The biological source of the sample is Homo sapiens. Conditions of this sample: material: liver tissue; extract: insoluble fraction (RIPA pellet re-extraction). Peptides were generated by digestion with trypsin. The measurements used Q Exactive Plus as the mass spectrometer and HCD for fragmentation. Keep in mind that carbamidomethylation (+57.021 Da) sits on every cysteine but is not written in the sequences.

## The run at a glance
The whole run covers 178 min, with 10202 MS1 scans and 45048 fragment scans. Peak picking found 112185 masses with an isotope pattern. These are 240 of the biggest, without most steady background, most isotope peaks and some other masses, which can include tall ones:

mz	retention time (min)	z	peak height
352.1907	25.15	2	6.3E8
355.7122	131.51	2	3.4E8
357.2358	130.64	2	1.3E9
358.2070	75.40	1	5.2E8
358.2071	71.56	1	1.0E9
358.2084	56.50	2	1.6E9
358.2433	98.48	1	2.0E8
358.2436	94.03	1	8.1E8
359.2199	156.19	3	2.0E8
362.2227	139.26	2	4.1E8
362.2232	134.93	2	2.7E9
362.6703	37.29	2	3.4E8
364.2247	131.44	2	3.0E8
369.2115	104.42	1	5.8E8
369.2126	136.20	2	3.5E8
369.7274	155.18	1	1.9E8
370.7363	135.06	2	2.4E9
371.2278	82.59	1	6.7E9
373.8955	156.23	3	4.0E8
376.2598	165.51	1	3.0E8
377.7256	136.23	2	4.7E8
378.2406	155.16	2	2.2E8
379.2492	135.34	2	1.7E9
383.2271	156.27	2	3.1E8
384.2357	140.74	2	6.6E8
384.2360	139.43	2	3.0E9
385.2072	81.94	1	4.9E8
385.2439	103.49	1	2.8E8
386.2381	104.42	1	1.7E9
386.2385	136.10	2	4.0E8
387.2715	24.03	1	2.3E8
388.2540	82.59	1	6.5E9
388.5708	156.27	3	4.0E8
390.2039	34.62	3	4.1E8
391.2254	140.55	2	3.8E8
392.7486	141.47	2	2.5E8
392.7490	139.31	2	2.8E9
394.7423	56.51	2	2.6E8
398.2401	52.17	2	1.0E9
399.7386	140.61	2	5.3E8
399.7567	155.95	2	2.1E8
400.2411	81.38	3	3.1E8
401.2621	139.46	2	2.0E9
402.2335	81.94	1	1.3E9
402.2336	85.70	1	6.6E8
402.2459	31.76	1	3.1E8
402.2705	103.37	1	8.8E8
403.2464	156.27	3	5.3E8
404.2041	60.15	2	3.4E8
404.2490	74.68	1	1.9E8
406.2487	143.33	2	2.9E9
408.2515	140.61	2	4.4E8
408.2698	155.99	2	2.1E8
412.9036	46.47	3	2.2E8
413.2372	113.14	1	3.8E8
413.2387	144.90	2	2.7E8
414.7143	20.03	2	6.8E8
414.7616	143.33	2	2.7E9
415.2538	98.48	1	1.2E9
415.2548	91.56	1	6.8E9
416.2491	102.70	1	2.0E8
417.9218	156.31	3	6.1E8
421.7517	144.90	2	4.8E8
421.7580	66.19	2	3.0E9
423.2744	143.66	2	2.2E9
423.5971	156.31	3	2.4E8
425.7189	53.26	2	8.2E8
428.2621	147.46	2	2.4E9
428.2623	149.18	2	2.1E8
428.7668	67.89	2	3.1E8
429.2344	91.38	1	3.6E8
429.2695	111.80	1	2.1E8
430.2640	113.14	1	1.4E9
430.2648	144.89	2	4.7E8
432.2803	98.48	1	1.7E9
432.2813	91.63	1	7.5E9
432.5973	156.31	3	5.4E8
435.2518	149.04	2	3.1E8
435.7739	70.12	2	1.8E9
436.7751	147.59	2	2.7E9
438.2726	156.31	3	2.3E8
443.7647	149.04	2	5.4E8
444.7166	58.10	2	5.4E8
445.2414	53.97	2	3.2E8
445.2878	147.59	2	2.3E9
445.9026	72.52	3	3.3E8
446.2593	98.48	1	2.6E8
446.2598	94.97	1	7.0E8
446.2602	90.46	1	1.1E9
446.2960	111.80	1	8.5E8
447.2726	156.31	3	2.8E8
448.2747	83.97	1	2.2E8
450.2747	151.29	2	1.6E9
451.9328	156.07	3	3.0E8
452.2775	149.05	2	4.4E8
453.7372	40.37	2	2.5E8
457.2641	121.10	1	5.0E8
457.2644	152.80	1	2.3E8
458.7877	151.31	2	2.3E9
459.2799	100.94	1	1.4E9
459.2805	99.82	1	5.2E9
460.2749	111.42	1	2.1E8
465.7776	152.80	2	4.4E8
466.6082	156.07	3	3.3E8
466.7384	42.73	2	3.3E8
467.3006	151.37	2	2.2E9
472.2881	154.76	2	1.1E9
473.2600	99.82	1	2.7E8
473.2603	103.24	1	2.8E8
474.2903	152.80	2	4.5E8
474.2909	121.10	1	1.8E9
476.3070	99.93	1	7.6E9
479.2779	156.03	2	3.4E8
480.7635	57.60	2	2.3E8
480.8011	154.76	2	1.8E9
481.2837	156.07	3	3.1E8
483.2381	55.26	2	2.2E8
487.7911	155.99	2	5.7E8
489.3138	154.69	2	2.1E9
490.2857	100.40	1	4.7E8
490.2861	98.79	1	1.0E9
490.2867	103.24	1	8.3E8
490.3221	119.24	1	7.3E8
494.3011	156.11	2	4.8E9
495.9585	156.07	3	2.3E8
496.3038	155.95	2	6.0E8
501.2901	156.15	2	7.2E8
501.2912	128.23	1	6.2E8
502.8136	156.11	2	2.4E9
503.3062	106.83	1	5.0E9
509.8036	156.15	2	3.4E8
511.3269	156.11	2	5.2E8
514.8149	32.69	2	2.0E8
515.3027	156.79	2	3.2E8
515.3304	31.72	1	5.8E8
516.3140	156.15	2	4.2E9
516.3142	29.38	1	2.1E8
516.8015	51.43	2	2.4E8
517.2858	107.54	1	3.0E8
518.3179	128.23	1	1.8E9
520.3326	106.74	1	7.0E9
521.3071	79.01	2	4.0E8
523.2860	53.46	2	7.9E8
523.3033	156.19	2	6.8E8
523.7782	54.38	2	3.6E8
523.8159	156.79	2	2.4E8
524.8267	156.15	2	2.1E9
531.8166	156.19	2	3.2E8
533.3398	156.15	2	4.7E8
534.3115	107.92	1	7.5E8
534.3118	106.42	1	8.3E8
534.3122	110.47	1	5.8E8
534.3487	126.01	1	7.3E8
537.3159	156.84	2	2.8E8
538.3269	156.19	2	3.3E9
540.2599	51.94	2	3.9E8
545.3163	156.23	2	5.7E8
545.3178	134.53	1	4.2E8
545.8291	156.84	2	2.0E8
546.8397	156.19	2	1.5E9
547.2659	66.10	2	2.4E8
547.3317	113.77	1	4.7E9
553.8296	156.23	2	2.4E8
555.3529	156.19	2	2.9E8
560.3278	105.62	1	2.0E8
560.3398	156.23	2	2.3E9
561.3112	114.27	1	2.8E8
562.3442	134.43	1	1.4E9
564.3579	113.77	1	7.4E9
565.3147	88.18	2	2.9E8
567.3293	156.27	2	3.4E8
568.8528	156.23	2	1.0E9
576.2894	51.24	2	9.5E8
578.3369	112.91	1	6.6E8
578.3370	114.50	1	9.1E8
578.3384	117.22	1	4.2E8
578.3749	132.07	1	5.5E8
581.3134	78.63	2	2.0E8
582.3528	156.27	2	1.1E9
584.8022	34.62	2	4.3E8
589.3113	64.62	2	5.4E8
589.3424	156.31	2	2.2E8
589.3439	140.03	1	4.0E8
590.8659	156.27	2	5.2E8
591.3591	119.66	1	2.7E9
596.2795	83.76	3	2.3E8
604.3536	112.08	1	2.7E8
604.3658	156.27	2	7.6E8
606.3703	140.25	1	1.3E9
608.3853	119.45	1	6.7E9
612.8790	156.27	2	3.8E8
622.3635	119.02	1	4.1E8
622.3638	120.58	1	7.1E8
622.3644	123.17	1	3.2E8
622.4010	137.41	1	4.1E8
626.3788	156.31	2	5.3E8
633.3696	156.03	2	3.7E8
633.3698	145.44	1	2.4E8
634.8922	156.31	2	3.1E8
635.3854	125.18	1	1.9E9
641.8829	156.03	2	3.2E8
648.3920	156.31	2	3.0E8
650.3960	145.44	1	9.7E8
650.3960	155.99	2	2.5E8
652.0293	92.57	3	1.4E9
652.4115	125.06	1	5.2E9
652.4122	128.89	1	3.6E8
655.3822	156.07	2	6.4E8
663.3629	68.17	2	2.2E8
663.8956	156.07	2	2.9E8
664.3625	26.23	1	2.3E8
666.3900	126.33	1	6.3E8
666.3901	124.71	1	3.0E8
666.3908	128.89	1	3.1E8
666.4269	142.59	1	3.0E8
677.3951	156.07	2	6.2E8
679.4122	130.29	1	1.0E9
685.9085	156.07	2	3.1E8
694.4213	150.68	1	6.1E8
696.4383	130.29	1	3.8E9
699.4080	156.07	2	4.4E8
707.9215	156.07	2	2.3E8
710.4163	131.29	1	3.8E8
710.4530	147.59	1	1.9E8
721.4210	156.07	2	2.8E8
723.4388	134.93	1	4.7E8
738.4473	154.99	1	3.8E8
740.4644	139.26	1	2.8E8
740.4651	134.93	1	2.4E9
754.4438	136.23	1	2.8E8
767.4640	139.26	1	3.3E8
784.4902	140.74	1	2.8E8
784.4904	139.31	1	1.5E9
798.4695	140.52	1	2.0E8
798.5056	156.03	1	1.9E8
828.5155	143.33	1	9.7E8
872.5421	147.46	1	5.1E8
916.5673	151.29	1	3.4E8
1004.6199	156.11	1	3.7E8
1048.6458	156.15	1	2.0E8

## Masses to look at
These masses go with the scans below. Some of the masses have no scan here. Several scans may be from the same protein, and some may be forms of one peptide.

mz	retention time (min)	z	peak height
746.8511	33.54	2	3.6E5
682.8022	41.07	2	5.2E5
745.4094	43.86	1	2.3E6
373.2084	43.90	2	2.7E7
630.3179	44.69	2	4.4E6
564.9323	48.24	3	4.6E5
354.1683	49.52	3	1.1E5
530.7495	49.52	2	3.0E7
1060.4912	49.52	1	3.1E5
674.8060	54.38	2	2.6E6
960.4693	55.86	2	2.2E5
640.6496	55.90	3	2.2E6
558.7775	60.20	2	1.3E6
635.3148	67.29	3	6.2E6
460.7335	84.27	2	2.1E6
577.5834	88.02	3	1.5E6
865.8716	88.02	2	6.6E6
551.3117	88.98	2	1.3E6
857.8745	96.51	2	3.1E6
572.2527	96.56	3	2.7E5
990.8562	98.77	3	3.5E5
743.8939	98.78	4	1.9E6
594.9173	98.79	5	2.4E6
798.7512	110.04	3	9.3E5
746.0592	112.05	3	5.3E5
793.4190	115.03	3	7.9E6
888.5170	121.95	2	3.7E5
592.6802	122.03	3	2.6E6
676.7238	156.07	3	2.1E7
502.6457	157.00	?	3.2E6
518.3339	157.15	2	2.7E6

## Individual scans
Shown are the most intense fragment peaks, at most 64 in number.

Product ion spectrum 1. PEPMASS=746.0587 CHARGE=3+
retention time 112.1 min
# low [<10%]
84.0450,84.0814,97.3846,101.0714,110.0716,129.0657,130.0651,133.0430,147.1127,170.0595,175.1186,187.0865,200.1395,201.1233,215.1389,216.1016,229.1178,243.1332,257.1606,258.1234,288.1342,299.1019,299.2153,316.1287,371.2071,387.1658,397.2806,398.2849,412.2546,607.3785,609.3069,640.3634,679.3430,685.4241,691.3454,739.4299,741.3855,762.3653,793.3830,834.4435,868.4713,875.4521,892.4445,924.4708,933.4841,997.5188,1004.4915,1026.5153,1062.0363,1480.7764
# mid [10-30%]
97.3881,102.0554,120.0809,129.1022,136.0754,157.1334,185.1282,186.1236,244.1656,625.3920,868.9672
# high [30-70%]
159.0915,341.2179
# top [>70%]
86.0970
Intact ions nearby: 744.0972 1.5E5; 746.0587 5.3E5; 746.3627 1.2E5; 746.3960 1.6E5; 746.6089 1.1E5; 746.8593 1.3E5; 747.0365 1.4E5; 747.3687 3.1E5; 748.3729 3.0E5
Sequences that fit:
- IAWEAGKPLCIEEVEVAPPK (99%)
Matched peaks: 84.0450 -> imm E-H2O | 84.0814 -> imm K-NH3 | 86.0970 -> imm L/I | 101.0714 -> AG-CO internal | 102.0554 -> imm E | 129.0657 -> AG internal | 129.1022 -> y1-H2O | 133.0430 -> imm C(cam) | 147.1127 -> y1 | 157.1334 -> a2 | 159.0915 -> imm W | 185.1282 -> b2 | 186.1236 -> GK internal | 201.1233 -> EV-CO internal | 215.1389 -> IE-CO internal | 229.1178 -> EV internal | 243.1332 -> IE internal | 244.1656 -> y2 | 257.1606 -> AGK internal | 258.1234 -> AW internal | 288.1342 -> WE-CO internal | 316.1287 -> WE internal | 341.2179 -> y3 | 371.2071 -> b3 | 387.1658 -> AWE internal | 412.2546 -> y4 | 640.3634 -> y6 | 739.4299 -> y7 | 868.4713 -> y8 | 868.9672 -> y16 2+ | 924.4708 -> y17-H2O 2+ | 933.4841 -> y17 2+ | 997.5188 -> y9 | 1026.5153 -> y18 2+ | 1062.0363 -> y19 2+ | 1480.7764 -> y13

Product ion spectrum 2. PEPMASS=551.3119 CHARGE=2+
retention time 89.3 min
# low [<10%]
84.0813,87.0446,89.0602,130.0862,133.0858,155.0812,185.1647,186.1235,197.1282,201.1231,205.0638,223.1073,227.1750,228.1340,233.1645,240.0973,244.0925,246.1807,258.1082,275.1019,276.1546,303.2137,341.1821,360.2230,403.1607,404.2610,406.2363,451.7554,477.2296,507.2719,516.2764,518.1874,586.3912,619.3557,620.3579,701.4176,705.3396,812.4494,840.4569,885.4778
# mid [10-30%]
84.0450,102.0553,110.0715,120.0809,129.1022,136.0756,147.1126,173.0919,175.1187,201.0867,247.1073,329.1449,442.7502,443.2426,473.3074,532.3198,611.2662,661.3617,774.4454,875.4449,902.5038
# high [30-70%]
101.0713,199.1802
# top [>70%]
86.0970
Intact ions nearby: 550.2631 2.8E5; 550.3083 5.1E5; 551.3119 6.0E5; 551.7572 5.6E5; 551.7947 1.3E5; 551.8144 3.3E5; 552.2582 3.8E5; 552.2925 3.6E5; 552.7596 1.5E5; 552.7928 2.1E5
Sequences that fit:
- IIGIDINSEK (99%)
Matched peaks: 84.0450 -> imm E-H2O | 84.0813 -> imm K-NH3 | 86.0970 -> imm L/I | 102.0553 -> imm E | 129.1022 -> y1-H2O | 130.0862 -> y1-NH3 | 147.1126 -> y1 | 199.1802 -> a2 | 227.1750 -> b2 | 276.1546 -> y2 | 477.2296 -> y4 | 705.3396 -> y6 | 875.4449 -> y8

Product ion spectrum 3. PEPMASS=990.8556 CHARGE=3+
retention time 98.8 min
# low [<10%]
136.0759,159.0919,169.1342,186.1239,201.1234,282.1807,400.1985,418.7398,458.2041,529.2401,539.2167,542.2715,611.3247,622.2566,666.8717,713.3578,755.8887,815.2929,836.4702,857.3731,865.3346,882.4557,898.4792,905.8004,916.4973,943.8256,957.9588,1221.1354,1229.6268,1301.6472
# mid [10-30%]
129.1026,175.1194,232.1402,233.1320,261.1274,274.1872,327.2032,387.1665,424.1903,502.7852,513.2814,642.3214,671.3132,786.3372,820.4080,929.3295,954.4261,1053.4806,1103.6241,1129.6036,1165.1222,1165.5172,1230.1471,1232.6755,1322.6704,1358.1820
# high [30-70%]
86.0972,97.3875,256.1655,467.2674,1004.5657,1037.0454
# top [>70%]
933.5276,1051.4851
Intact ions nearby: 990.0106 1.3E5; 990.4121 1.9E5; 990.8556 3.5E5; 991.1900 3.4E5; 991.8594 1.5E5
Sequences that fit:
- AAIAWEAGKPLCIEEVEVAPPKAHEVR (99%)
Matched peaks: 86.0972 -> imm L/I | 159.0919 -> imm W | 175.1194 -> y1 | 186.1239 -> GK internal | 256.1655 -> b3 | 274.1872 -> y2 | 327.2032 -> b4 | 387.1665 -> AWE internal | 418.7398 -> y7 2+ | 458.2041 -> AWEA internal | 467.2674 -> y8 2+ | 502.7852 -> y9 2+ | 513.2814 -> b5 | 611.3247 -> y5 | 642.3214 -> b6 | 713.3578 -> b7 | 755.8887 -> b14 2+ | 820.4080 -> b15 2+ | 836.4702 -> y7 | 898.4792 -> b9 | 905.8004 -> y24 3+ | 916.4973 -> y8-NH3 | 933.5276 -> y8 | 1004.5657 -> y9 | 1037.0454 -> y18 2+ | 1103.6241 -> y10 | 1129.6036 -> y20 2+ | 1165.1222 -> y21 2+ | 1221.1354 -> y22-NH3 2+ | 1229.6268 -> y22 2+ | 1232.6755 -> y11 | 1322.6704 -> y23 2+ | 1358.1820 -> y24 2+

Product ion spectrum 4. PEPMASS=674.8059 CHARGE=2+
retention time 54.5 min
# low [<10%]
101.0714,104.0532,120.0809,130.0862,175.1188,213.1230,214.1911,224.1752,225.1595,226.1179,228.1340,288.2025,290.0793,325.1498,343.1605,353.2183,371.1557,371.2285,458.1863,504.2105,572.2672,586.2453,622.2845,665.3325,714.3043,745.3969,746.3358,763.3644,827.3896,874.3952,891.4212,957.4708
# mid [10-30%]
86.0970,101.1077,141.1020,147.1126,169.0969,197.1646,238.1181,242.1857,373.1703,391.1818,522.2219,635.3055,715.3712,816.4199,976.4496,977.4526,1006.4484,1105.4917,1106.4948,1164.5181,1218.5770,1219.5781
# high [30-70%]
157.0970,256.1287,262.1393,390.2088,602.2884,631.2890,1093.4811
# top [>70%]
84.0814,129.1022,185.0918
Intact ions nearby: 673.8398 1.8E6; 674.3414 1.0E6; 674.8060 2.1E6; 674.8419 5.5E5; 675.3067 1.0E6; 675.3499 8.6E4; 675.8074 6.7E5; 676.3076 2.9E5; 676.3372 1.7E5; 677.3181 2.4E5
Sequences that fit:
- SPASDQQLMEDK (99%)
Matched peaks: 84.0814 -> imm K-NH3 | 86.0970 -> imm L/I | 101.0714 -> imm Q | 101.1077 -> imm K | 104.0532 -> imm M | 129.1022 -> y1-H2O | 130.0862 -> y1-NH3 | 141.1020 -> PA-CO internal | 147.1126 -> y1 | 157.0970 -> a2 | 169.0969 -> PA internal | 185.0918 -> b2 | 228.1340 -> a3 | 238.1181 -> b3-H2O | 256.1287 -> b3 | 262.1393 -> y2 | 325.1498 -> b4-H2O | 343.1605 -> b4 | 371.1557 -> PASD internal | 373.1703 -> y3-H2O | 391.1818 -> y3 | 458.1863 -> b5 | 504.2105 -> y4-H2O | 522.2219 -> y4 | 586.2453 -> b6 | 622.2845 -> y11-H2O 2+ | 631.2890 -> y11 2+ | 635.3055 -> y5 | 714.3043 -> b7 | 746.3358 -> y6-NH3 | 763.3644 -> y6 | 827.3896 -> b8 | 874.3952 -> y7-NH3 | 891.4212 -> y7 | 1006.4484 -> y8 | 1093.4811 -> y9 | 1164.5181 -> y10
Likely interfering peptide: KLECTLPDGTGR [z=2] - 175.1188 -> y1 | 242.1857 -> b2 | 371.2285 -> b3 | 390.2088 -> y4 | 602.2884 -> y6 | 715.3712 -> y7 | 816.4199 -> y8 | 957.4708 -> b8 | 976.4496 -> y9 | 1105.4917 -> y10 | 1218.5770 -> y11

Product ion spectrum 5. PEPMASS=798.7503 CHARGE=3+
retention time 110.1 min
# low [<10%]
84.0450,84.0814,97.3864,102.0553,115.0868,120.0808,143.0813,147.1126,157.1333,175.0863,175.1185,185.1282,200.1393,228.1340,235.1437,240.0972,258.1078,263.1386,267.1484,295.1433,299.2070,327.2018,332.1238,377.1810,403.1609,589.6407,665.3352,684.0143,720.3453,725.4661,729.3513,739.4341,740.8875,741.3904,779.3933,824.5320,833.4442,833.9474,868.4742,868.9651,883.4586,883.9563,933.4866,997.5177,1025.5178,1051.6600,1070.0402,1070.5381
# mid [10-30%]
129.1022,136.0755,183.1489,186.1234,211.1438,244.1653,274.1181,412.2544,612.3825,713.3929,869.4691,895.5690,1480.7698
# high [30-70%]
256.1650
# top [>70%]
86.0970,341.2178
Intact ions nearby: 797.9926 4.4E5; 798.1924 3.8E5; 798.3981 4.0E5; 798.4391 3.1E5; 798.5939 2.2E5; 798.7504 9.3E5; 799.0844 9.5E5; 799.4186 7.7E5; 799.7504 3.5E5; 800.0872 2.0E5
Against scan 1, the neutral mass is about 158.07 Da heavier. Recurring here: that scan's y3, y4, y7, y8, y9, y13, y16 2+ and y17 2+.
Sequences that fit:
- AAIAW(ox)EAGKPLCIEEVEVAPPK (90%)
Matched peaks: 84.0450 -> imm E-H2O | 84.0814 -> imm K-NH3 | 86.0970 -> imm L/I | 102.0553 -> imm E | 115.0868 -> a2 | 129.1022 -> y1-H2O | 143.0813 -> b2 | 147.1126 -> y1 | 157.1333 -> AI-CO internal | 183.1489 -> PL-CO internal | 185.1282 -> AI internal | 186.1234 -> GK internal | 211.1438 -> PL internal | 240.0972 -> EAG-H2O internal | 244.1653 -> y2 | 256.1650 -> b3 | 258.1078 -> EAG internal | 274.1181 -> AW(ox) internal | 299.2070 -> a4 | 327.2018 -> b4 | 332.1238 -> W(ox)E internal | 341.2178 -> y3 | 403.1609 -> AW(ox)E internal | 412.2544 -> y4 | 729.3513 -> b7 | 739.4341 -> y7 | 740.8875 -> y13 2+ | 741.3904 -> y13 2+ M+1 | 833.4442 -> y15 2+ | 833.9474 -> y15 2+ M+1 | 868.4742 -> y8 | 868.9651 -> y16 2+ | 869.4691 -> y16 2+ M+1 | 933.4866 -> y17 2+ | 997.5177 -> y9 | 1025.5178 -> y18-H2O 2+ | 1070.0402 -> y19 2+ | 1070.5381 -> y19 2+ M+1 | 1480.7698 -> y13

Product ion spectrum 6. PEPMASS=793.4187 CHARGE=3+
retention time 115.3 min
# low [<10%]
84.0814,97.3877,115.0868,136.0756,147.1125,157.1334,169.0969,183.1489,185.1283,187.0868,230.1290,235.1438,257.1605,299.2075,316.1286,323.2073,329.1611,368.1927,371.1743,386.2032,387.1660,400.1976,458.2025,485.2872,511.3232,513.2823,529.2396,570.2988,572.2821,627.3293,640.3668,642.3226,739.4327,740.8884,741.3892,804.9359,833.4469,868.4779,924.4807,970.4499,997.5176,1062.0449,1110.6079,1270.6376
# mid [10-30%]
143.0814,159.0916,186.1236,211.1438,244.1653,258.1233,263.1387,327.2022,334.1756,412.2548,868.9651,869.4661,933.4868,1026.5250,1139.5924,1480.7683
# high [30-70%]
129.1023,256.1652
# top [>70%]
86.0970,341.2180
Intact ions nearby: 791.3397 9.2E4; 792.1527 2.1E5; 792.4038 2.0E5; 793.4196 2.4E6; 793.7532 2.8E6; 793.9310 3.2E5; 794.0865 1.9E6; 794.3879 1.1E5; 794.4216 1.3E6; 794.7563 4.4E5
Compared with scan 5, this peptide measures about 15.99 Da lighter. The peaks in common include that scan's y7, y8, y9, y13, y13 2+, y15 2+, y16 2+ and y17 2+. Moved by the same mass, divided by the ion's charge: that scan's y19 2+ to 1062.0449.
Sequences that fit:
- AAIAWEAGKPLCIEEVEVAPPK (99%)
Matched peaks: 84.0814 -> imm K-NH3 | 86.0970 -> imm L/I | 115.0868 -> a2 | 129.1023 -> y1-H2O | 143.0814 -> b2 | 147.1125 -> y1 | 157.1334 -> AI-CO internal | 159.0916 -> imm W | 169.0969 -> AP internal | 183.1489 -> PL-CO internal | 185.1283 -> AI internal | 186.1236 -> GK internal | 211.1438 -> PL internal | 230.1290 -> AW-CO internal | 244.1653 -> y2 | 256.1652 -> b3 | 257.1605 -> AGK internal | 258.1233 -> AW internal | 299.2075 -> a4 | 316.1286 -> WE internal | 323.2073 -> y3-H2O | 327.2022 -> b4 | 341.2180 -> y3 | 371.1743 -> PLC internal | 386.2032 -> EAGK internal | 387.1660 -> AWE internal | 412.2548 -> y4 | 458.2025 -> AWEA internal | 485.2872 -> a5 | 511.3232 -> y5 | 513.2823 -> b5 | 640.3668 -> y6 | 642.3226 -> b6 | 739.4327 -> y7 | 740.8884 -> y13 2+ | 741.3892 -> y13 2+ M+1 | 804.9359 -> y14 2+ | 833.4469 -> y15 2+ | 868.4779 -> y8 | 868.9651 -> y16 2+ | 869.4661 -> y16 2+ M+1 | 924.4807 -> y17-H2O 2+ | 933.4868 -> y17 2+ | 997.5176 -> y9 | 1026.5250 -> y18 2+ | 1062.0449 -> y19 2+ | 1110.6079 -> y10 | 1270.6376 -> y11 | 1480.7683 -> y13

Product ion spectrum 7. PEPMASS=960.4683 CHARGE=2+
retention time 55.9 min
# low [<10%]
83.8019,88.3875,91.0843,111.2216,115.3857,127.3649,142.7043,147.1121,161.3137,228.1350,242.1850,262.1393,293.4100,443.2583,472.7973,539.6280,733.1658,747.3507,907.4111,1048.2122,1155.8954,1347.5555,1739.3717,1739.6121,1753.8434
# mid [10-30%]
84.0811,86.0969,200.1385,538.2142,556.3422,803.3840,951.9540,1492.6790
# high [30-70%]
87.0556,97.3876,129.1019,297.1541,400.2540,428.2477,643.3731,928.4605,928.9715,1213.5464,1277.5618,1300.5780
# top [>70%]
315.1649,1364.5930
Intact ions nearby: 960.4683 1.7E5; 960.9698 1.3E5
Sequences that fit:
- ISNLKSPASDQQLM(ox)EDK (99%)
Matched peaks: 84.0811 -> imm K-NH3 | 86.0969 -> imm L/I | 87.0556 -> imm N | 129.1019 -> y1-H2O | 147.1121 -> y1 | 200.1385 -> NL-CO internal | 228.1350 -> NL internal | 242.1850 -> LK internal | 262.1393 -> y2 | 297.1541 -> b3-H2O | 315.1649 -> b3 | 400.2540 -> a4 | 428.2477 -> b4 | 443.2583 -> SNLK internal | 538.2142 -> y4 | 556.3422 -> b5 | 643.3731 -> b6 | 803.3840 -> y14 2+ | 907.4111 -> y7 | 951.9540 -> precursor-NH3 2+ | 1277.5618 -> y11 | 1347.5555 -> y12-NH3 | 1364.5930 -> y12 | 1492.6790 -> y13

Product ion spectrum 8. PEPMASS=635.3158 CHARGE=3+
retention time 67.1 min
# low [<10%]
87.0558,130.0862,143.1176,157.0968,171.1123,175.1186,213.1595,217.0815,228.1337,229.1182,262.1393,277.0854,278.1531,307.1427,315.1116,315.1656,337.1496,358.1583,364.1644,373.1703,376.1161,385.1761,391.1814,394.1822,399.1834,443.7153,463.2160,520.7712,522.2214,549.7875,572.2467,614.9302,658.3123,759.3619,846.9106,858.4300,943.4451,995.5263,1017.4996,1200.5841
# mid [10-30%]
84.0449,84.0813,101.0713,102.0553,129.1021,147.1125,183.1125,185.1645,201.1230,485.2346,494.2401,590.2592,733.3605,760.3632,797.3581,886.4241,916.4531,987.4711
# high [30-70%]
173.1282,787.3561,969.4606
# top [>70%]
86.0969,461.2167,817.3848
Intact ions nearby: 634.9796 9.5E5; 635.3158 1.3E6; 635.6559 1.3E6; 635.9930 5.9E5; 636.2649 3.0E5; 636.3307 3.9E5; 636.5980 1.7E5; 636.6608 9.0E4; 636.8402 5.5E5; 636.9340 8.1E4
Against scan 7, this peptide measures about 16.00 Da lighter. Recurring here: that scan's b3, y1 and y2. Moved by the same mass: scan 7's y4 to 522.2214.
Sequences that fit:
- ISNLKSPASDQQLMEDK (90%)
Matched peaks: 84.0449 -> imm E-H2O | 84.0813 -> imm K-NH3 | 86.0969 -> imm L/I | 87.0558 -> imm N | 101.0713 -> imm Q | 102.0553 -> imm E | 129.1021 -> y1-H2O | 130.0862 -> y1-NH3 | 147.1125 -> y1 | 173.1282 -> a2 | 183.1125 -> b2-H2O | 201.1230 -> b2 | 262.1393 -> y2 | 315.1656 -> b3 | 373.1703 -> y3-H2O | 376.1161 -> MED internal | 391.1814 -> y3 | 485.2346 -> DQQL internal | 522.2214 -> y4
Likely interfering peptide: VRGEESEVTVGGLEPGCK [z=3] - 307.1427 -> y2 | 364.1644 -> y3 | 461.2167 -> y4 | 590.2592 -> y5 | 658.3123 -> b6 | 760.3632 -> y7 | 787.3561 -> b7 | 817.3848 -> y8 | 886.4241 -> b8 | 916.4531 -> y9 | 987.4711 -> b9 | 1017.4996 -> y10 | 1200.5841 -> b12

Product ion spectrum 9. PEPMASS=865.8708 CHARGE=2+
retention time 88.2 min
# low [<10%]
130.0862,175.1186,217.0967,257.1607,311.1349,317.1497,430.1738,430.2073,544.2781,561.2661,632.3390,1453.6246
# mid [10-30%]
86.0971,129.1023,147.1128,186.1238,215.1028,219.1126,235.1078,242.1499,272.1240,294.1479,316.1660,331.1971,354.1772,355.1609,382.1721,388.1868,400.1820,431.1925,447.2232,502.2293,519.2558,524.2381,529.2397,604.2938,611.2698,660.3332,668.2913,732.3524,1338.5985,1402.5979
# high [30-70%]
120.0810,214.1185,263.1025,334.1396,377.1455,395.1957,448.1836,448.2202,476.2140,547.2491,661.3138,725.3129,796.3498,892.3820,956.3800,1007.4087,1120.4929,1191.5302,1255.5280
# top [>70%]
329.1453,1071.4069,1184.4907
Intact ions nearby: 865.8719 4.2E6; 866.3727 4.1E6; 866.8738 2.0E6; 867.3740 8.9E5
Sequences that fit:
- GGVDFALDCAGGSETM(ox)K (99%)
Matched peaks: 86.0971 -> imm L/I | 120.0810 -> imm F | 129.1023 -> y1-H2O | 130.0862 -> y1-NH3 | 147.1128 -> y1 | 186.1238 -> a3 | 214.1185 -> b3 | 215.1028 -> VD internal | 219.1126 -> FA internal | 235.1078 -> DF-CO internal | 263.1025 -> DF internal | 272.1240 -> GVD internal | 294.1479 -> y2 | 311.1349 -> b4-H2O | 329.1453 -> b4 | 331.1971 -> y3-CH4SO | 334.1396 -> DFA internal | 395.1957 -> y3 | 447.2232 -> DFAL internal | 448.2202 -> a5 | 476.2140 -> b5 | 519.2558 -> a6 | 524.2381 -> y4 | 529.2397 -> b6-H2O | 547.2491 -> b6 | 604.2938 -> y6-CH4SO | 611.2698 -> y5 | 632.3390 -> a7 | 660.3332 -> b7 | 661.3138 -> y7-CH4SO | 668.2913 -> y6 | 725.3129 -> y7 | 732.3524 -> y8-CH4SO | 796.3498 -> y8 | 892.3820 -> y9-CH4SO | 956.3800 -> y9 | 1007.4087 -> y10-CH4SO | 1071.4069 -> y10 | 1120.4929 -> y11-CH4SO | 1184.4907 -> y11 | 1191.5302 -> y12-CH4SO | 1255.5280 -> y12 | 1338.5985 -> y13-CH4SO | 1402.5979 -> y13 | 1453.6246 -> y14-CH4SO

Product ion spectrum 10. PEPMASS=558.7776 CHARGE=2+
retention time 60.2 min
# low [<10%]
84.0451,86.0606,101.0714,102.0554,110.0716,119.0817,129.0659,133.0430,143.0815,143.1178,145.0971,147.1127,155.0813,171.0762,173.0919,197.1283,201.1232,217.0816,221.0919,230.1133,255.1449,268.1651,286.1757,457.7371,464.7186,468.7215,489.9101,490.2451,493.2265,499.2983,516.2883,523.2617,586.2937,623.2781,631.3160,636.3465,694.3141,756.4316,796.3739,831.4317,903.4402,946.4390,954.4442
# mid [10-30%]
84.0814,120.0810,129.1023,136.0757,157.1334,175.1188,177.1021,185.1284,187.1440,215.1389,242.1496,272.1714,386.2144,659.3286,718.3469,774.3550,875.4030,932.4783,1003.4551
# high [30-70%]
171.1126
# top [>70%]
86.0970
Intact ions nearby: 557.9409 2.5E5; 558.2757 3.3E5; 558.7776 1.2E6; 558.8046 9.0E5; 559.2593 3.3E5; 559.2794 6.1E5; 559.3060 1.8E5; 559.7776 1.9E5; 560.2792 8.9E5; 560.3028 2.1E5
Sequences that fit:
- LGATDCLNPR (99%)
Matched peaks: 86.0970 -> imm L/I | 101.0714 -> GA-CO internal | 129.0659 -> GA internal | 133.0430 -> imm C(cam) | 143.1178 -> a2 | 145.0971 -> AT-CO internal | 155.0813 -> AT-H2O internal | 171.1126 -> b2 | 173.0919 -> AT internal | 175.1188 -> y1 | 217.0816 -> TD internal | 230.1133 -> GAT internal | 242.1496 -> b3 | 255.1449 -> y2-NH3 | 272.1714 -> y2 | 386.2144 -> y3 | 464.7186 -> y8-H2O 2+ | 493.2265 -> y9-H2O 2+ | 499.2983 -> y4 | 659.3286 -> y5 | 774.3550 -> y6 | 875.4030 -> y7 | 946.4390 -> y8 | 1003.4551 -> y9

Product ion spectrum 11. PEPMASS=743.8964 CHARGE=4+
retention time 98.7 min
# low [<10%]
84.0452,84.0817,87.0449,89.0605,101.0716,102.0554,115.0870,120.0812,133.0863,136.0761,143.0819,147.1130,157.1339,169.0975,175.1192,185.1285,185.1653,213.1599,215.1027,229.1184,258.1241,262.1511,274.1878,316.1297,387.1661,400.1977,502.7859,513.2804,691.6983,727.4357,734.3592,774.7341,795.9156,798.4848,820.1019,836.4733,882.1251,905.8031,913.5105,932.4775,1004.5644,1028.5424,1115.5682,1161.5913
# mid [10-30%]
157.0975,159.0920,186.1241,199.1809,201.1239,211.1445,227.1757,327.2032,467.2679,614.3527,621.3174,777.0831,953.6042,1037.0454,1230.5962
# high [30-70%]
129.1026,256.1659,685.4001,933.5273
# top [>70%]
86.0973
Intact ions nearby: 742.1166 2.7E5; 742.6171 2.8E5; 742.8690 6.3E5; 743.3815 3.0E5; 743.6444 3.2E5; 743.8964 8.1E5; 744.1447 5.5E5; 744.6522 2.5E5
Sequences that fit:
- AAIAWEAGKPLCIEEVEVAPPKAHEVR as its M+2 isotope (90%)
Matched peaks: 84.0452 -> imm E-H2O | 84.0817 -> imm K-NH3 | 86.0973 -> imm L/I | 102.0554 -> imm E | 115.0870 -> a2 | 143.0819 -> b2 | 157.1339 -> AI-CO internal | 159.0920 -> imm W | 169.0975 -> AP internal | 175.1192 -> y1 | 185.1285 -> AI internal | 186.1241 -> GK internal | 201.1239 -> EV-CO internal | 211.1445 -> PL internal | 229.1184 -> EV internal | 256.1659 -> b3 | 258.1241 -> AW internal | 274.1878 -> y2 | 316.1297 -> WE internal | 327.2032 -> b4 | 387.1661 -> AWE internal | 467.2679 -> y8 2+ | 502.7859 -> y9 2+ | 513.2804 -> b5 | 691.6983 -> y18 3+ | 777.0831 -> y21 3+ | 820.1019 -> y22 3+ | 836.4733 -> y7 | 882.1251 -> y23 3+ | 905.8031 -> y24 3+ | 933.5273 -> y8 | 1004.5644 -> y9 | 1037.0454 -> y18 2+

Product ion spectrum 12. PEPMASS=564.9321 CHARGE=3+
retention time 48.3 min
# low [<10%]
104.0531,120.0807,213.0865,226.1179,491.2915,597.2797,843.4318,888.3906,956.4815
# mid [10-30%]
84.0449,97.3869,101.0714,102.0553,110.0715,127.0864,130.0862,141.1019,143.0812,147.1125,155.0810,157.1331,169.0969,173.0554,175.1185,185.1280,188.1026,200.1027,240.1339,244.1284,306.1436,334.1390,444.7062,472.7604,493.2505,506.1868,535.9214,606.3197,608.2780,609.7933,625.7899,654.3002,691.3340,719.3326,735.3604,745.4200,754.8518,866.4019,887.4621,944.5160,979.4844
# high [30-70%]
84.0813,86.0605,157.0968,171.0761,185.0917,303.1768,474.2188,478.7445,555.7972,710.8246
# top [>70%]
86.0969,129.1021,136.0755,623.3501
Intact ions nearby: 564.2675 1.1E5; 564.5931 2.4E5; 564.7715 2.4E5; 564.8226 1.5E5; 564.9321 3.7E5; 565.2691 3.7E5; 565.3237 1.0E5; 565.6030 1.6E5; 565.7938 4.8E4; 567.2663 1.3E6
Relative to scan 4, this peptide measures about 344.18 Da heavier. Recurring here: scan 4's b2. Moved by the same mass: scan 4's y1 to 491.2915 (y4 here), y2 to 606.3197 (y5 here), y3 to 735.3604 (y6 here), y4 to 866.4019 (y7 here), y5 to 979.4844 (y8 here).
Sequences that fit:
- SPASDQQLMEDKTSR (99%)
Matched peaks: 84.0449 -> imm E-H2O | 84.0813 -> imm K-NH3 | 86.0969 -> imm L/I | 101.0714 -> imm Q | 102.0553 -> imm E | 104.0531 -> imm M | 157.0968 -> a2 | 175.1185 -> y1 | 185.0917 -> b2 | 474.2188 -> EDKT internal | 491.2915 -> y4 | 535.9214 -> y14 3+ | 606.3197 -> y5 | 609.7933 -> y10-NH3 2+ | 710.8246 -> y12-NH3 2+ | 719.3326 -> y12 2+ | 735.3604 -> y6 | 754.8518 -> y13 2+ | 866.4019 -> y7 | 979.4844 -> y8

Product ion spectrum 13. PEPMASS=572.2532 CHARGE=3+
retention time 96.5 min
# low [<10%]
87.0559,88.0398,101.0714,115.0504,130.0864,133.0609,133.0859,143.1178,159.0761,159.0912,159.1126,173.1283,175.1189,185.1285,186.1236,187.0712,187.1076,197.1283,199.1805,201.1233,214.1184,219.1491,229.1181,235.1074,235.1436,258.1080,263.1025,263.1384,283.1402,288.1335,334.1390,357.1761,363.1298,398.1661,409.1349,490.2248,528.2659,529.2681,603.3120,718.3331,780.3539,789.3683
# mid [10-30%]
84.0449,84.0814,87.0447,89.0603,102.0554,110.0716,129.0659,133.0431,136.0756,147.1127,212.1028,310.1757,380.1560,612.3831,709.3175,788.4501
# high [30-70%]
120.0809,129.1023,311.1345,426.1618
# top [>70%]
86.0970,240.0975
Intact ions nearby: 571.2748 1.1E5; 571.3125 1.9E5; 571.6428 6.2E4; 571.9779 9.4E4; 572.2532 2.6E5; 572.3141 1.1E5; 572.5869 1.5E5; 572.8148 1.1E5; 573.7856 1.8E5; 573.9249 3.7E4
Compared with scan 9, the neutral mass is about 15.99 Da lighter. Recurring here: scan 9's b3 and y1. Shifted by that mass: that scan's y7 to 709.3175, y8 to 780.3539.
Sequences that fit:
- GGVDFALDCAGGSETMK (90%)
Matched peaks: 84.0449 -> imm E-H2O | 84.0814 -> imm K-NH3 | 86.0970 -> imm L/I | 87.0559 -> a2 | 88.0398 -> imm D | 102.0554 -> imm E | 115.0504 -> b2 | 120.0809 -> imm F | 129.1023 -> y1-H2O | 130.0864 -> y1-NH3 | 133.0431 -> imm C(cam) | 147.1127 -> y1 | 186.1236 -> a3 | 214.1184 -> b3 | 311.1345 -> b4-H2O | 334.1390 -> DFA internal | 709.3175 -> y7 | 780.3539 -> y8

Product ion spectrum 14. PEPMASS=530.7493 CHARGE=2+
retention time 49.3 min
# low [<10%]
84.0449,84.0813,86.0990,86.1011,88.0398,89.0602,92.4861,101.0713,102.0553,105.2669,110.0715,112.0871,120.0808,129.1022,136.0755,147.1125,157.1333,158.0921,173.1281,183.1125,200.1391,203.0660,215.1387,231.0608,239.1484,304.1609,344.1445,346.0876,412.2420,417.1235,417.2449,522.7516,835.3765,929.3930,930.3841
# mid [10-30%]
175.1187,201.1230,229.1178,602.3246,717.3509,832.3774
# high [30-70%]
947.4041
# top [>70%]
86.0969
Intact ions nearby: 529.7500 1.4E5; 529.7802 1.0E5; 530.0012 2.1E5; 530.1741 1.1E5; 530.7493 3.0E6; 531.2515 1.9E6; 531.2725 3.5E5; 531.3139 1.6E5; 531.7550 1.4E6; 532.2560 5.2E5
Sequences that fit:
- IDDDANLER (99%)
Matched peaks: 84.0449 -> imm E-H2O | 86.0969 -> imm L/I | 88.0398 -> imm D | 102.0553 -> imm E | 112.0871 -> imm R-NH3 | 158.0921 -> y1-NH3 | 175.1187 -> y1 | 201.1230 -> a2 | 203.0660 -> DD-CO internal | 229.1178 -> b2 | 231.0608 -> DD internal | 304.1609 -> y2 | 344.1445 -> b3 | 346.0876 -> DDD internal | 417.1235 -> DDDA internal | 417.2449 -> y3 | 602.3246 -> y5 | 717.3509 -> y6 | 832.3774 -> y7 | 929.3930 -> y8-H2O | 930.3841 -> y8-NH3 | 947.4041 -> y8

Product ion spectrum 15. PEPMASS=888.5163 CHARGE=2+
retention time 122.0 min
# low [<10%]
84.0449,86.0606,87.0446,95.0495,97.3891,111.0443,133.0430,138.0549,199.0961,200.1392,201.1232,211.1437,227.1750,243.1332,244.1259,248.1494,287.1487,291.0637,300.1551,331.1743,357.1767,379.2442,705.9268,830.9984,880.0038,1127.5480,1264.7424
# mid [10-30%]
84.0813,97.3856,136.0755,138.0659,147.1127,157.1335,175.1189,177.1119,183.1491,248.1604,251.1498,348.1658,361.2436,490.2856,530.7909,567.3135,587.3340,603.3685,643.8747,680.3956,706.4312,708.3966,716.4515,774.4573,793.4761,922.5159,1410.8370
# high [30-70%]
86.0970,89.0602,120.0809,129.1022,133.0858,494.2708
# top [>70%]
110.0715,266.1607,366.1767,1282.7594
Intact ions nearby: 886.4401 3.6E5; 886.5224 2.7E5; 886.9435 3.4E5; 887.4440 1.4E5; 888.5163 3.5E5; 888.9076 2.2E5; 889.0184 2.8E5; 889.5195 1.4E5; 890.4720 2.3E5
Sequences that fit:
- DLHKPIQEVIIELTK (99%)
Matched peaks: 84.0449 -> imm E-H2O | 84.0813 -> imm K-NH3 | 86.0970 -> imm L/I | 110.0715 -> imm H | 129.1022 -> y1-H2O | 147.1127 -> y1 | 183.1491 -> PI-CO internal | 201.1232 -> a2 | 211.1437 -> PI internal | 227.1750 -> II internal | 243.1332 -> IE internal | 248.1604 -> y2 | 251.1498 -> LH internal | 266.1607 -> HK internal | 348.1658 -> b3-H2O | 357.1767 -> QEV internal | 361.2436 -> y3 | 366.1767 -> b3 | 379.2442 -> LHK internal | 490.2856 -> y4 | 494.2708 -> b4 | 530.7909 -> b9 2+ | 567.3135 -> PIQEV internal | 587.3340 -> b10 2+ | 603.3685 -> y5 | 643.8747 -> b11 2+ | 680.3956 -> PIQEVI internal | 705.9268 -> y12 2+ | 706.4312 -> y12 2+ M+1 | 708.3966 -> b12 2+ | 716.4515 -> y6 | 774.4573 -> y13 2+ | 830.9984 -> y14 2+ | 880.0038 -> precursor-NH3 2+ | 1264.7424 -> y11-H2O | 1282.7594 -> y11

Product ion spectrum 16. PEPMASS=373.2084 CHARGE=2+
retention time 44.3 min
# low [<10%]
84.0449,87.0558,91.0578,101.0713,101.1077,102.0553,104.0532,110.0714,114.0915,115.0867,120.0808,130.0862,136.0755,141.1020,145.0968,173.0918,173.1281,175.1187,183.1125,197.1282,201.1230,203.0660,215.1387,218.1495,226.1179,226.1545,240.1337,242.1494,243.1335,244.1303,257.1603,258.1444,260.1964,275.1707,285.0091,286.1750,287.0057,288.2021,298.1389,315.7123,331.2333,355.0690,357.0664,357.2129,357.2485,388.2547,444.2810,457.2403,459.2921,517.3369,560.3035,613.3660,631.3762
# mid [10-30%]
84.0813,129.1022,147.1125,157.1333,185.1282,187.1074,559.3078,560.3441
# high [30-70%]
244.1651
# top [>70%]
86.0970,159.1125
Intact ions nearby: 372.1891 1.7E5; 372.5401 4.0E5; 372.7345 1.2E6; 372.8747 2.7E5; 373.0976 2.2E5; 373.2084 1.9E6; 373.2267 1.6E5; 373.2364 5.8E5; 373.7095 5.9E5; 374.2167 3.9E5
Sequences that fit:
- SVDSIPK (99%)
Matched peaks: 84.0813 -> imm K-NH3 | 86.0970 -> imm L/I | 101.1077 -> imm K | 129.1022 -> y1-H2O | 130.0862 -> y1-NH3 | 147.1125 -> y1 | 159.1125 -> a2 | 173.1281 -> SI-CO internal | 183.1125 -> SI-H2O internal | 187.1074 -> b2 | 201.1230 -> SI internal | 203.0660 -> DS internal | 226.1545 -> y2-H2O | 244.1651 -> y2 | 357.2485 -> y3 | 444.2810 -> y4 | 559.3078 -> y5
Likely interfering peptide: LATALQK [z=2] - 185.1282 -> b2 | 275.1707 -> y2 | 286.1750 -> b3 | 357.2129 -> b4 | 388.2547 -> y3 | 459.2921 -> y4 | 631.3762 -> y6

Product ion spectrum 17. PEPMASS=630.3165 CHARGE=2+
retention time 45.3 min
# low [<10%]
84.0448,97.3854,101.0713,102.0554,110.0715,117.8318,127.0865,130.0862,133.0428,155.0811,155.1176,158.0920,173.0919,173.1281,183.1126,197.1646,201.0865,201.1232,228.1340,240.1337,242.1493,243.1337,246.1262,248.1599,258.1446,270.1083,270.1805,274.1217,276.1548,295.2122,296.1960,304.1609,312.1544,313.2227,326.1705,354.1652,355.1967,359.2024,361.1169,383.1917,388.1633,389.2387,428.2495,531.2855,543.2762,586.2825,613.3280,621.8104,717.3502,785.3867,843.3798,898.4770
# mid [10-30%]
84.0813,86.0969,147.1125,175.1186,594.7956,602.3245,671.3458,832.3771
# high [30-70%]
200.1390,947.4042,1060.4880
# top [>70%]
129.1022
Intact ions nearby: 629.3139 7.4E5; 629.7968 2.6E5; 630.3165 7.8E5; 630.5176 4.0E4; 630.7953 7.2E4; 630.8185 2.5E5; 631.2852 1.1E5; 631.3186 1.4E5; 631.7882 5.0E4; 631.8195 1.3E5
Relative to scan 14, this peptide measures about 199.13 Da heavier. Shared peaks include scan 14's y1, y2, y5, y6, y7 and y8. Shifted by that mass: scan 14's b2 to 428.2495 (b4 here), b3 to 543.2762 (b5 here).
Sequences that fit:
- AKIDDDANLER (99%)
Matched peaks: 84.0448 -> imm E-H2O | 84.0813 -> imm K-NH3 | 86.0969 -> imm L/I | 102.0554 -> imm E | 158.0920 -> y1-NH3 | 175.1186 -> y1 | 183.1126 -> b2-NH3 | 200.1390 -> b2 | 228.1340 -> NL internal | 243.1337 -> LE internal | 295.2122 -> b3-H2O | 296.1960 -> b3-NH3 | 304.1609 -> y2 | 313.2227 -> b3 | 428.2495 -> b4 | 531.2855 -> y4 | 543.2762 -> b5 | 586.2825 -> y10-NH3 2+ | 594.7956 -> y10 2+ | 602.3245 -> y5 | 717.3502 -> y6 | 832.3771 -> y7 | 843.3798 -> b8 | 947.4042 -> y8 | 1060.4880 -> y9

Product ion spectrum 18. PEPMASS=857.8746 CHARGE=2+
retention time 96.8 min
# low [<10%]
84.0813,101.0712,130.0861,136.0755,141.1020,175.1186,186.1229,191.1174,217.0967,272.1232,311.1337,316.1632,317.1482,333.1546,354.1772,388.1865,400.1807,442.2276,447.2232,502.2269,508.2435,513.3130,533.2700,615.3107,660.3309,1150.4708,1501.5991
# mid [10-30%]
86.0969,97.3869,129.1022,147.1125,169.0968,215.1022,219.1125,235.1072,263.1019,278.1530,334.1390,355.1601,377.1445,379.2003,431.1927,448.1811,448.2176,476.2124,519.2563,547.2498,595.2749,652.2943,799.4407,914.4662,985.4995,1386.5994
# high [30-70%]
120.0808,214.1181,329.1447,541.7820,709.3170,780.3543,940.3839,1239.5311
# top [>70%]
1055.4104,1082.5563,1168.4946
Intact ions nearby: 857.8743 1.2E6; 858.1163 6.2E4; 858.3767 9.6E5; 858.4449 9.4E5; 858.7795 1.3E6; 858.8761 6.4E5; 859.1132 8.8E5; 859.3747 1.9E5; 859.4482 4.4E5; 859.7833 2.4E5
Same neutral mass as scan 13, at another charge and at about the same time. Recurring here: scan 13's b3, y1, y7 and y8.
Sequences that fit:
- GGVDFALDCAGGSETMK (99%)
Matched peaks: 84.0813 -> imm K-NH3 | 86.0969 -> imm L/I | 120.0808 -> imm F | 129.1022 -> y1-H2O | 130.0861 -> y1-NH3 | 147.1125 -> y1 | 186.1229 -> a3 | 191.1174 -> FA-CO internal | 214.1181 -> b3 | 215.1022 -> VD internal | 219.1125 -> FA internal | 235.1072 -> DF-CO internal | 263.1019 -> DF internal | 272.1232 -> GVD internal | 278.1530 -> y2 | 311.1337 -> b4-H2O | 329.1447 -> b4 | 334.1390 -> DFA internal | 379.2003 -> y3 | 447.2232 -> DFAL internal | 448.2176 -> a5 | 476.2124 -> b5 | 508.2435 -> y4 | 519.2563 -> a6 | 547.2498 -> b6 | 595.2749 -> y5 | 652.2943 -> y6 | 660.3309 -> b7 | 709.3170 -> y7 | 780.3543 -> y8 | 940.3839 -> y9 | 1055.4104 -> y10 | 1168.4946 -> y11 | 1239.5311 -> y12 | 1386.5994 -> y13

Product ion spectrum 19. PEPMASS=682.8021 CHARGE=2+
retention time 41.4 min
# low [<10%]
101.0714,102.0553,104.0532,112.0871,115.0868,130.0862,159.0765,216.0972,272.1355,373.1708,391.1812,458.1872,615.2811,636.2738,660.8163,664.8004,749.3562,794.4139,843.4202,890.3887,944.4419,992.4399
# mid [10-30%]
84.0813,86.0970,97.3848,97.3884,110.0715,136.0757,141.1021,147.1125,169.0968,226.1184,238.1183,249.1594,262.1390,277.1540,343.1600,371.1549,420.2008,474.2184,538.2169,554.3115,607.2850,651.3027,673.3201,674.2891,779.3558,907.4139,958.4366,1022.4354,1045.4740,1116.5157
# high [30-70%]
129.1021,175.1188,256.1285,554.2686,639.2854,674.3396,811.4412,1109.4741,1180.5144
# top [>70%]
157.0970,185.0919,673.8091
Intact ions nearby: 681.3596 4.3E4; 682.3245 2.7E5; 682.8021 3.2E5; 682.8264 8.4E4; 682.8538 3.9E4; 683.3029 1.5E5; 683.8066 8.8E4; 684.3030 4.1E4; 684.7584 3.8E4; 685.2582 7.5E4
Relative to scan 4, the neutral mass is about 15.99 Da heavier. Recurring here: that scan's b2, b3, b4, b5, y1, y2 and y3. Shifted by that mass: that scan's y4 to 538.2169, y5 to 651.3027, y6 to 779.3558, y7 to 907.4139, y8 to 1022.4354.
Sequences that fit:
- SPASDQQLM(ox)EDK (99%)
Matched peaks: 84.0813 -> imm K-NH3 | 86.0970 -> imm L/I | 101.0714 -> imm Q | 102.0553 -> imm E | 104.0532 -> imm M | 129.1021 -> y1-H2O | 130.0862 -> y1-NH3 | 141.1021 -> PA-CO internal | 147.1125 -> y1 | 157.0970 -> a2 | 159.0765 -> AS internal | 169.0968 -> PA internal | 185.0919 -> b2 | 238.1183 -> b3-H2O | 256.1285 -> b3 | 262.1390 -> y2 | 343.1600 -> b4 | 371.1549 -> PASD internal | 373.1708 -> y3-H2O | 391.1812 -> y3 | 458.1872 -> b5 | 474.2184 -> y4-CH4SO | 538.2169 -> y4 | 607.2850 -> y11-CH4SO 2+ | 639.2854 -> y11 2+ | 651.3027 -> y5 | 674.2891 -> precursor-NH3 2+ | 779.3558 -> y6 | 843.4202 -> y7-CH4SO | 890.3887 -> y7-NH3 | 907.4139 -> y7 | 1022.4354 -> y8 | 1045.4740 -> y9-CH4SO | 1109.4741 -> y9 | 1116.5157 -> y10-CH4SO | 1180.5144 -> y10
Likely interfering peptide: NTRNEISEMNR [z=2] - 175.1188 -> y1 | 216.0972 -> b2 | 420.2008 -> y3 | 615.2811 -> b5 | 636.2738 -> y5 | 749.3562 -> y6 | 944.4419 -> b8 | 992.4399 -> y8

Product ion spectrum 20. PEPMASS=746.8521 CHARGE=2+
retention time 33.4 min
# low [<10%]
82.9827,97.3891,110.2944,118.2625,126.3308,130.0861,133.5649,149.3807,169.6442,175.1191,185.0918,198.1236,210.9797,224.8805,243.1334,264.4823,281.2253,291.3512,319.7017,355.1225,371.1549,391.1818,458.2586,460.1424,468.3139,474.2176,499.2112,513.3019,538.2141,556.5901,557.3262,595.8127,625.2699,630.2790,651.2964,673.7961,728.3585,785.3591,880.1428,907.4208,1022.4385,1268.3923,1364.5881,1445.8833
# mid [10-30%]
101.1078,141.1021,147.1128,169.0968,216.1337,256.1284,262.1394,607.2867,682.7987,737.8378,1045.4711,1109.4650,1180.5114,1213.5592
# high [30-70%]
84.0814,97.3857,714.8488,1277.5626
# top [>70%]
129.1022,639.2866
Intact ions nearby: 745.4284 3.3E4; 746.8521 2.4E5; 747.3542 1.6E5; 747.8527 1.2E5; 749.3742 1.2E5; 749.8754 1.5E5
Compared with scan 19, the neutral mass is about 128.10 Da heavier. Shared peaks include that scan's y3, y4, y5, y7, y8, y9, y10 and y11 2+.
Sequences that fit:
- KSPASDQQLM(ox)EDK (99%)
Matched peaks: 84.0814 -> imm K-NH3 | 101.1078 -> a1 | 129.1022 -> y1-H2O | 130.0861 -> y1-NH3 | 141.1021 -> PA-CO internal | 147.1128 -> y1 | 169.0968 -> PA internal | 185.0918 -> SP internal | 198.1236 -> b2-H2O | 216.1337 -> b2 | 256.1284 -> SPA internal | 262.1394 -> y2 | 371.1549 -> PASD internal | 391.1818 -> y3 | 474.2176 -> y4-CH4SO | 499.2112 -> PASDQ internal | 538.2141 -> y4 | 607.2867 -> b11-H2O 2+ | 630.2790 -> y11-H2O 2+ | 639.2866 -> y11 2+ | 651.2964 -> y5 | 673.7961 -> b12 2+ | 682.7987 -> y12 2+ | 714.8488 -> precursor-CH4SO 2+ | 737.8378 -> precursor-H2O 2+ | 907.4208 -> y7 | 1022.4385 -> y8 | 1045.4711 -> y9-CH4SO | 1109.4650 -> y9 | 1180.5114 -> y10 | 1213.5592 -> b11-H2O | 1277.5626 -> y11 | 1364.5881 -> y12

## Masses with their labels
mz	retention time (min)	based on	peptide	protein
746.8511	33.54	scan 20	KSPASDQQLM(ox)EDK	ADH4
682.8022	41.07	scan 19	SPASDQQLM(ox)EDK	ADH4
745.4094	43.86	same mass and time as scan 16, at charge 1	SVDSIPK	ADH4
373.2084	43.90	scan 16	SVDSIPK	ADH4
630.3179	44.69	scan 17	AKIDDDANLER	ADH4
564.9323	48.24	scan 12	SPASDQQLMEDKTSR	ADH4
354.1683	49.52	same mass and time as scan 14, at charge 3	IDDDANLER	ADH4
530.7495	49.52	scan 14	IDDDANLER	ADH4
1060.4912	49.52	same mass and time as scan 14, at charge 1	IDDDANLER	ADH4
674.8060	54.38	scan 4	SPASDQQLMEDK	ADH4
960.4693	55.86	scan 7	ISNLKSPASDQQLM(ox)EDK	ADH4
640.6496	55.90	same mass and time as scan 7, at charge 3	ISNLKSPASDQQLM(ox)EDK	ADH4
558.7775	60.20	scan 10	LGATDCLNPR	ADH4
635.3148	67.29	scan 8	ISNLKSPASDQQLMEDK	ADH4
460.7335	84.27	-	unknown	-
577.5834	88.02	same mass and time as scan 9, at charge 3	GGVDFALDCAGGSETM(ox)K	ADH4
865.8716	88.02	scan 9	GGVDFALDCAGGSETM(ox)K	ADH4
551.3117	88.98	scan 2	IIGIDINSEK	ADH4
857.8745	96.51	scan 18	GGVDFALDCAGGSETMK	ADH4
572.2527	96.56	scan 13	GGVDFALDCAGGSETMK	ADH4
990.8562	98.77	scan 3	AAIAWEAGKPLCIEEVEVAPPKAHEVR	ADH4
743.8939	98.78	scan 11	AAIAWEAGKPLCIEEVEVAPPKAHEVR as its M+2 isotope	ADH4
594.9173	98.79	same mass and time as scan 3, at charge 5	AAIAWEAGKPLCIEEVEVAPPKAHEVR	ADH4
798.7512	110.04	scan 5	AAIAW(ox)EAGKPLCIEEVEVAPPK	ADH4
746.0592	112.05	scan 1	IAWEAGKPLCIEEVEVAPPK	ADH4
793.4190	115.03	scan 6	AAIAWEAGKPLCIEEVEVAPPK	ADH4
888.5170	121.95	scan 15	DLHKPIQEVIIELTK	ADH4
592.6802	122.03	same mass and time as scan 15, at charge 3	DLHKPIQEVIIELTK	ADH4
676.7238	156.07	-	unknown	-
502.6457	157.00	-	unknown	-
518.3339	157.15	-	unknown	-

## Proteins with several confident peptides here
- Scans 1, 2, 3, 4, 5, 6, 7, 8, 9, 10, 11, 12, 13, 14, 15, 16, 17, 18, 19 and 20: 14 peptides of All-trans-retinol dehydrogenase [NAD(+)] ADH4 (ADH4, P08319). These scans cover residues 12-38, 116-135, 164-174, 225-234, 241-282 and 330-336 of its 380 residues.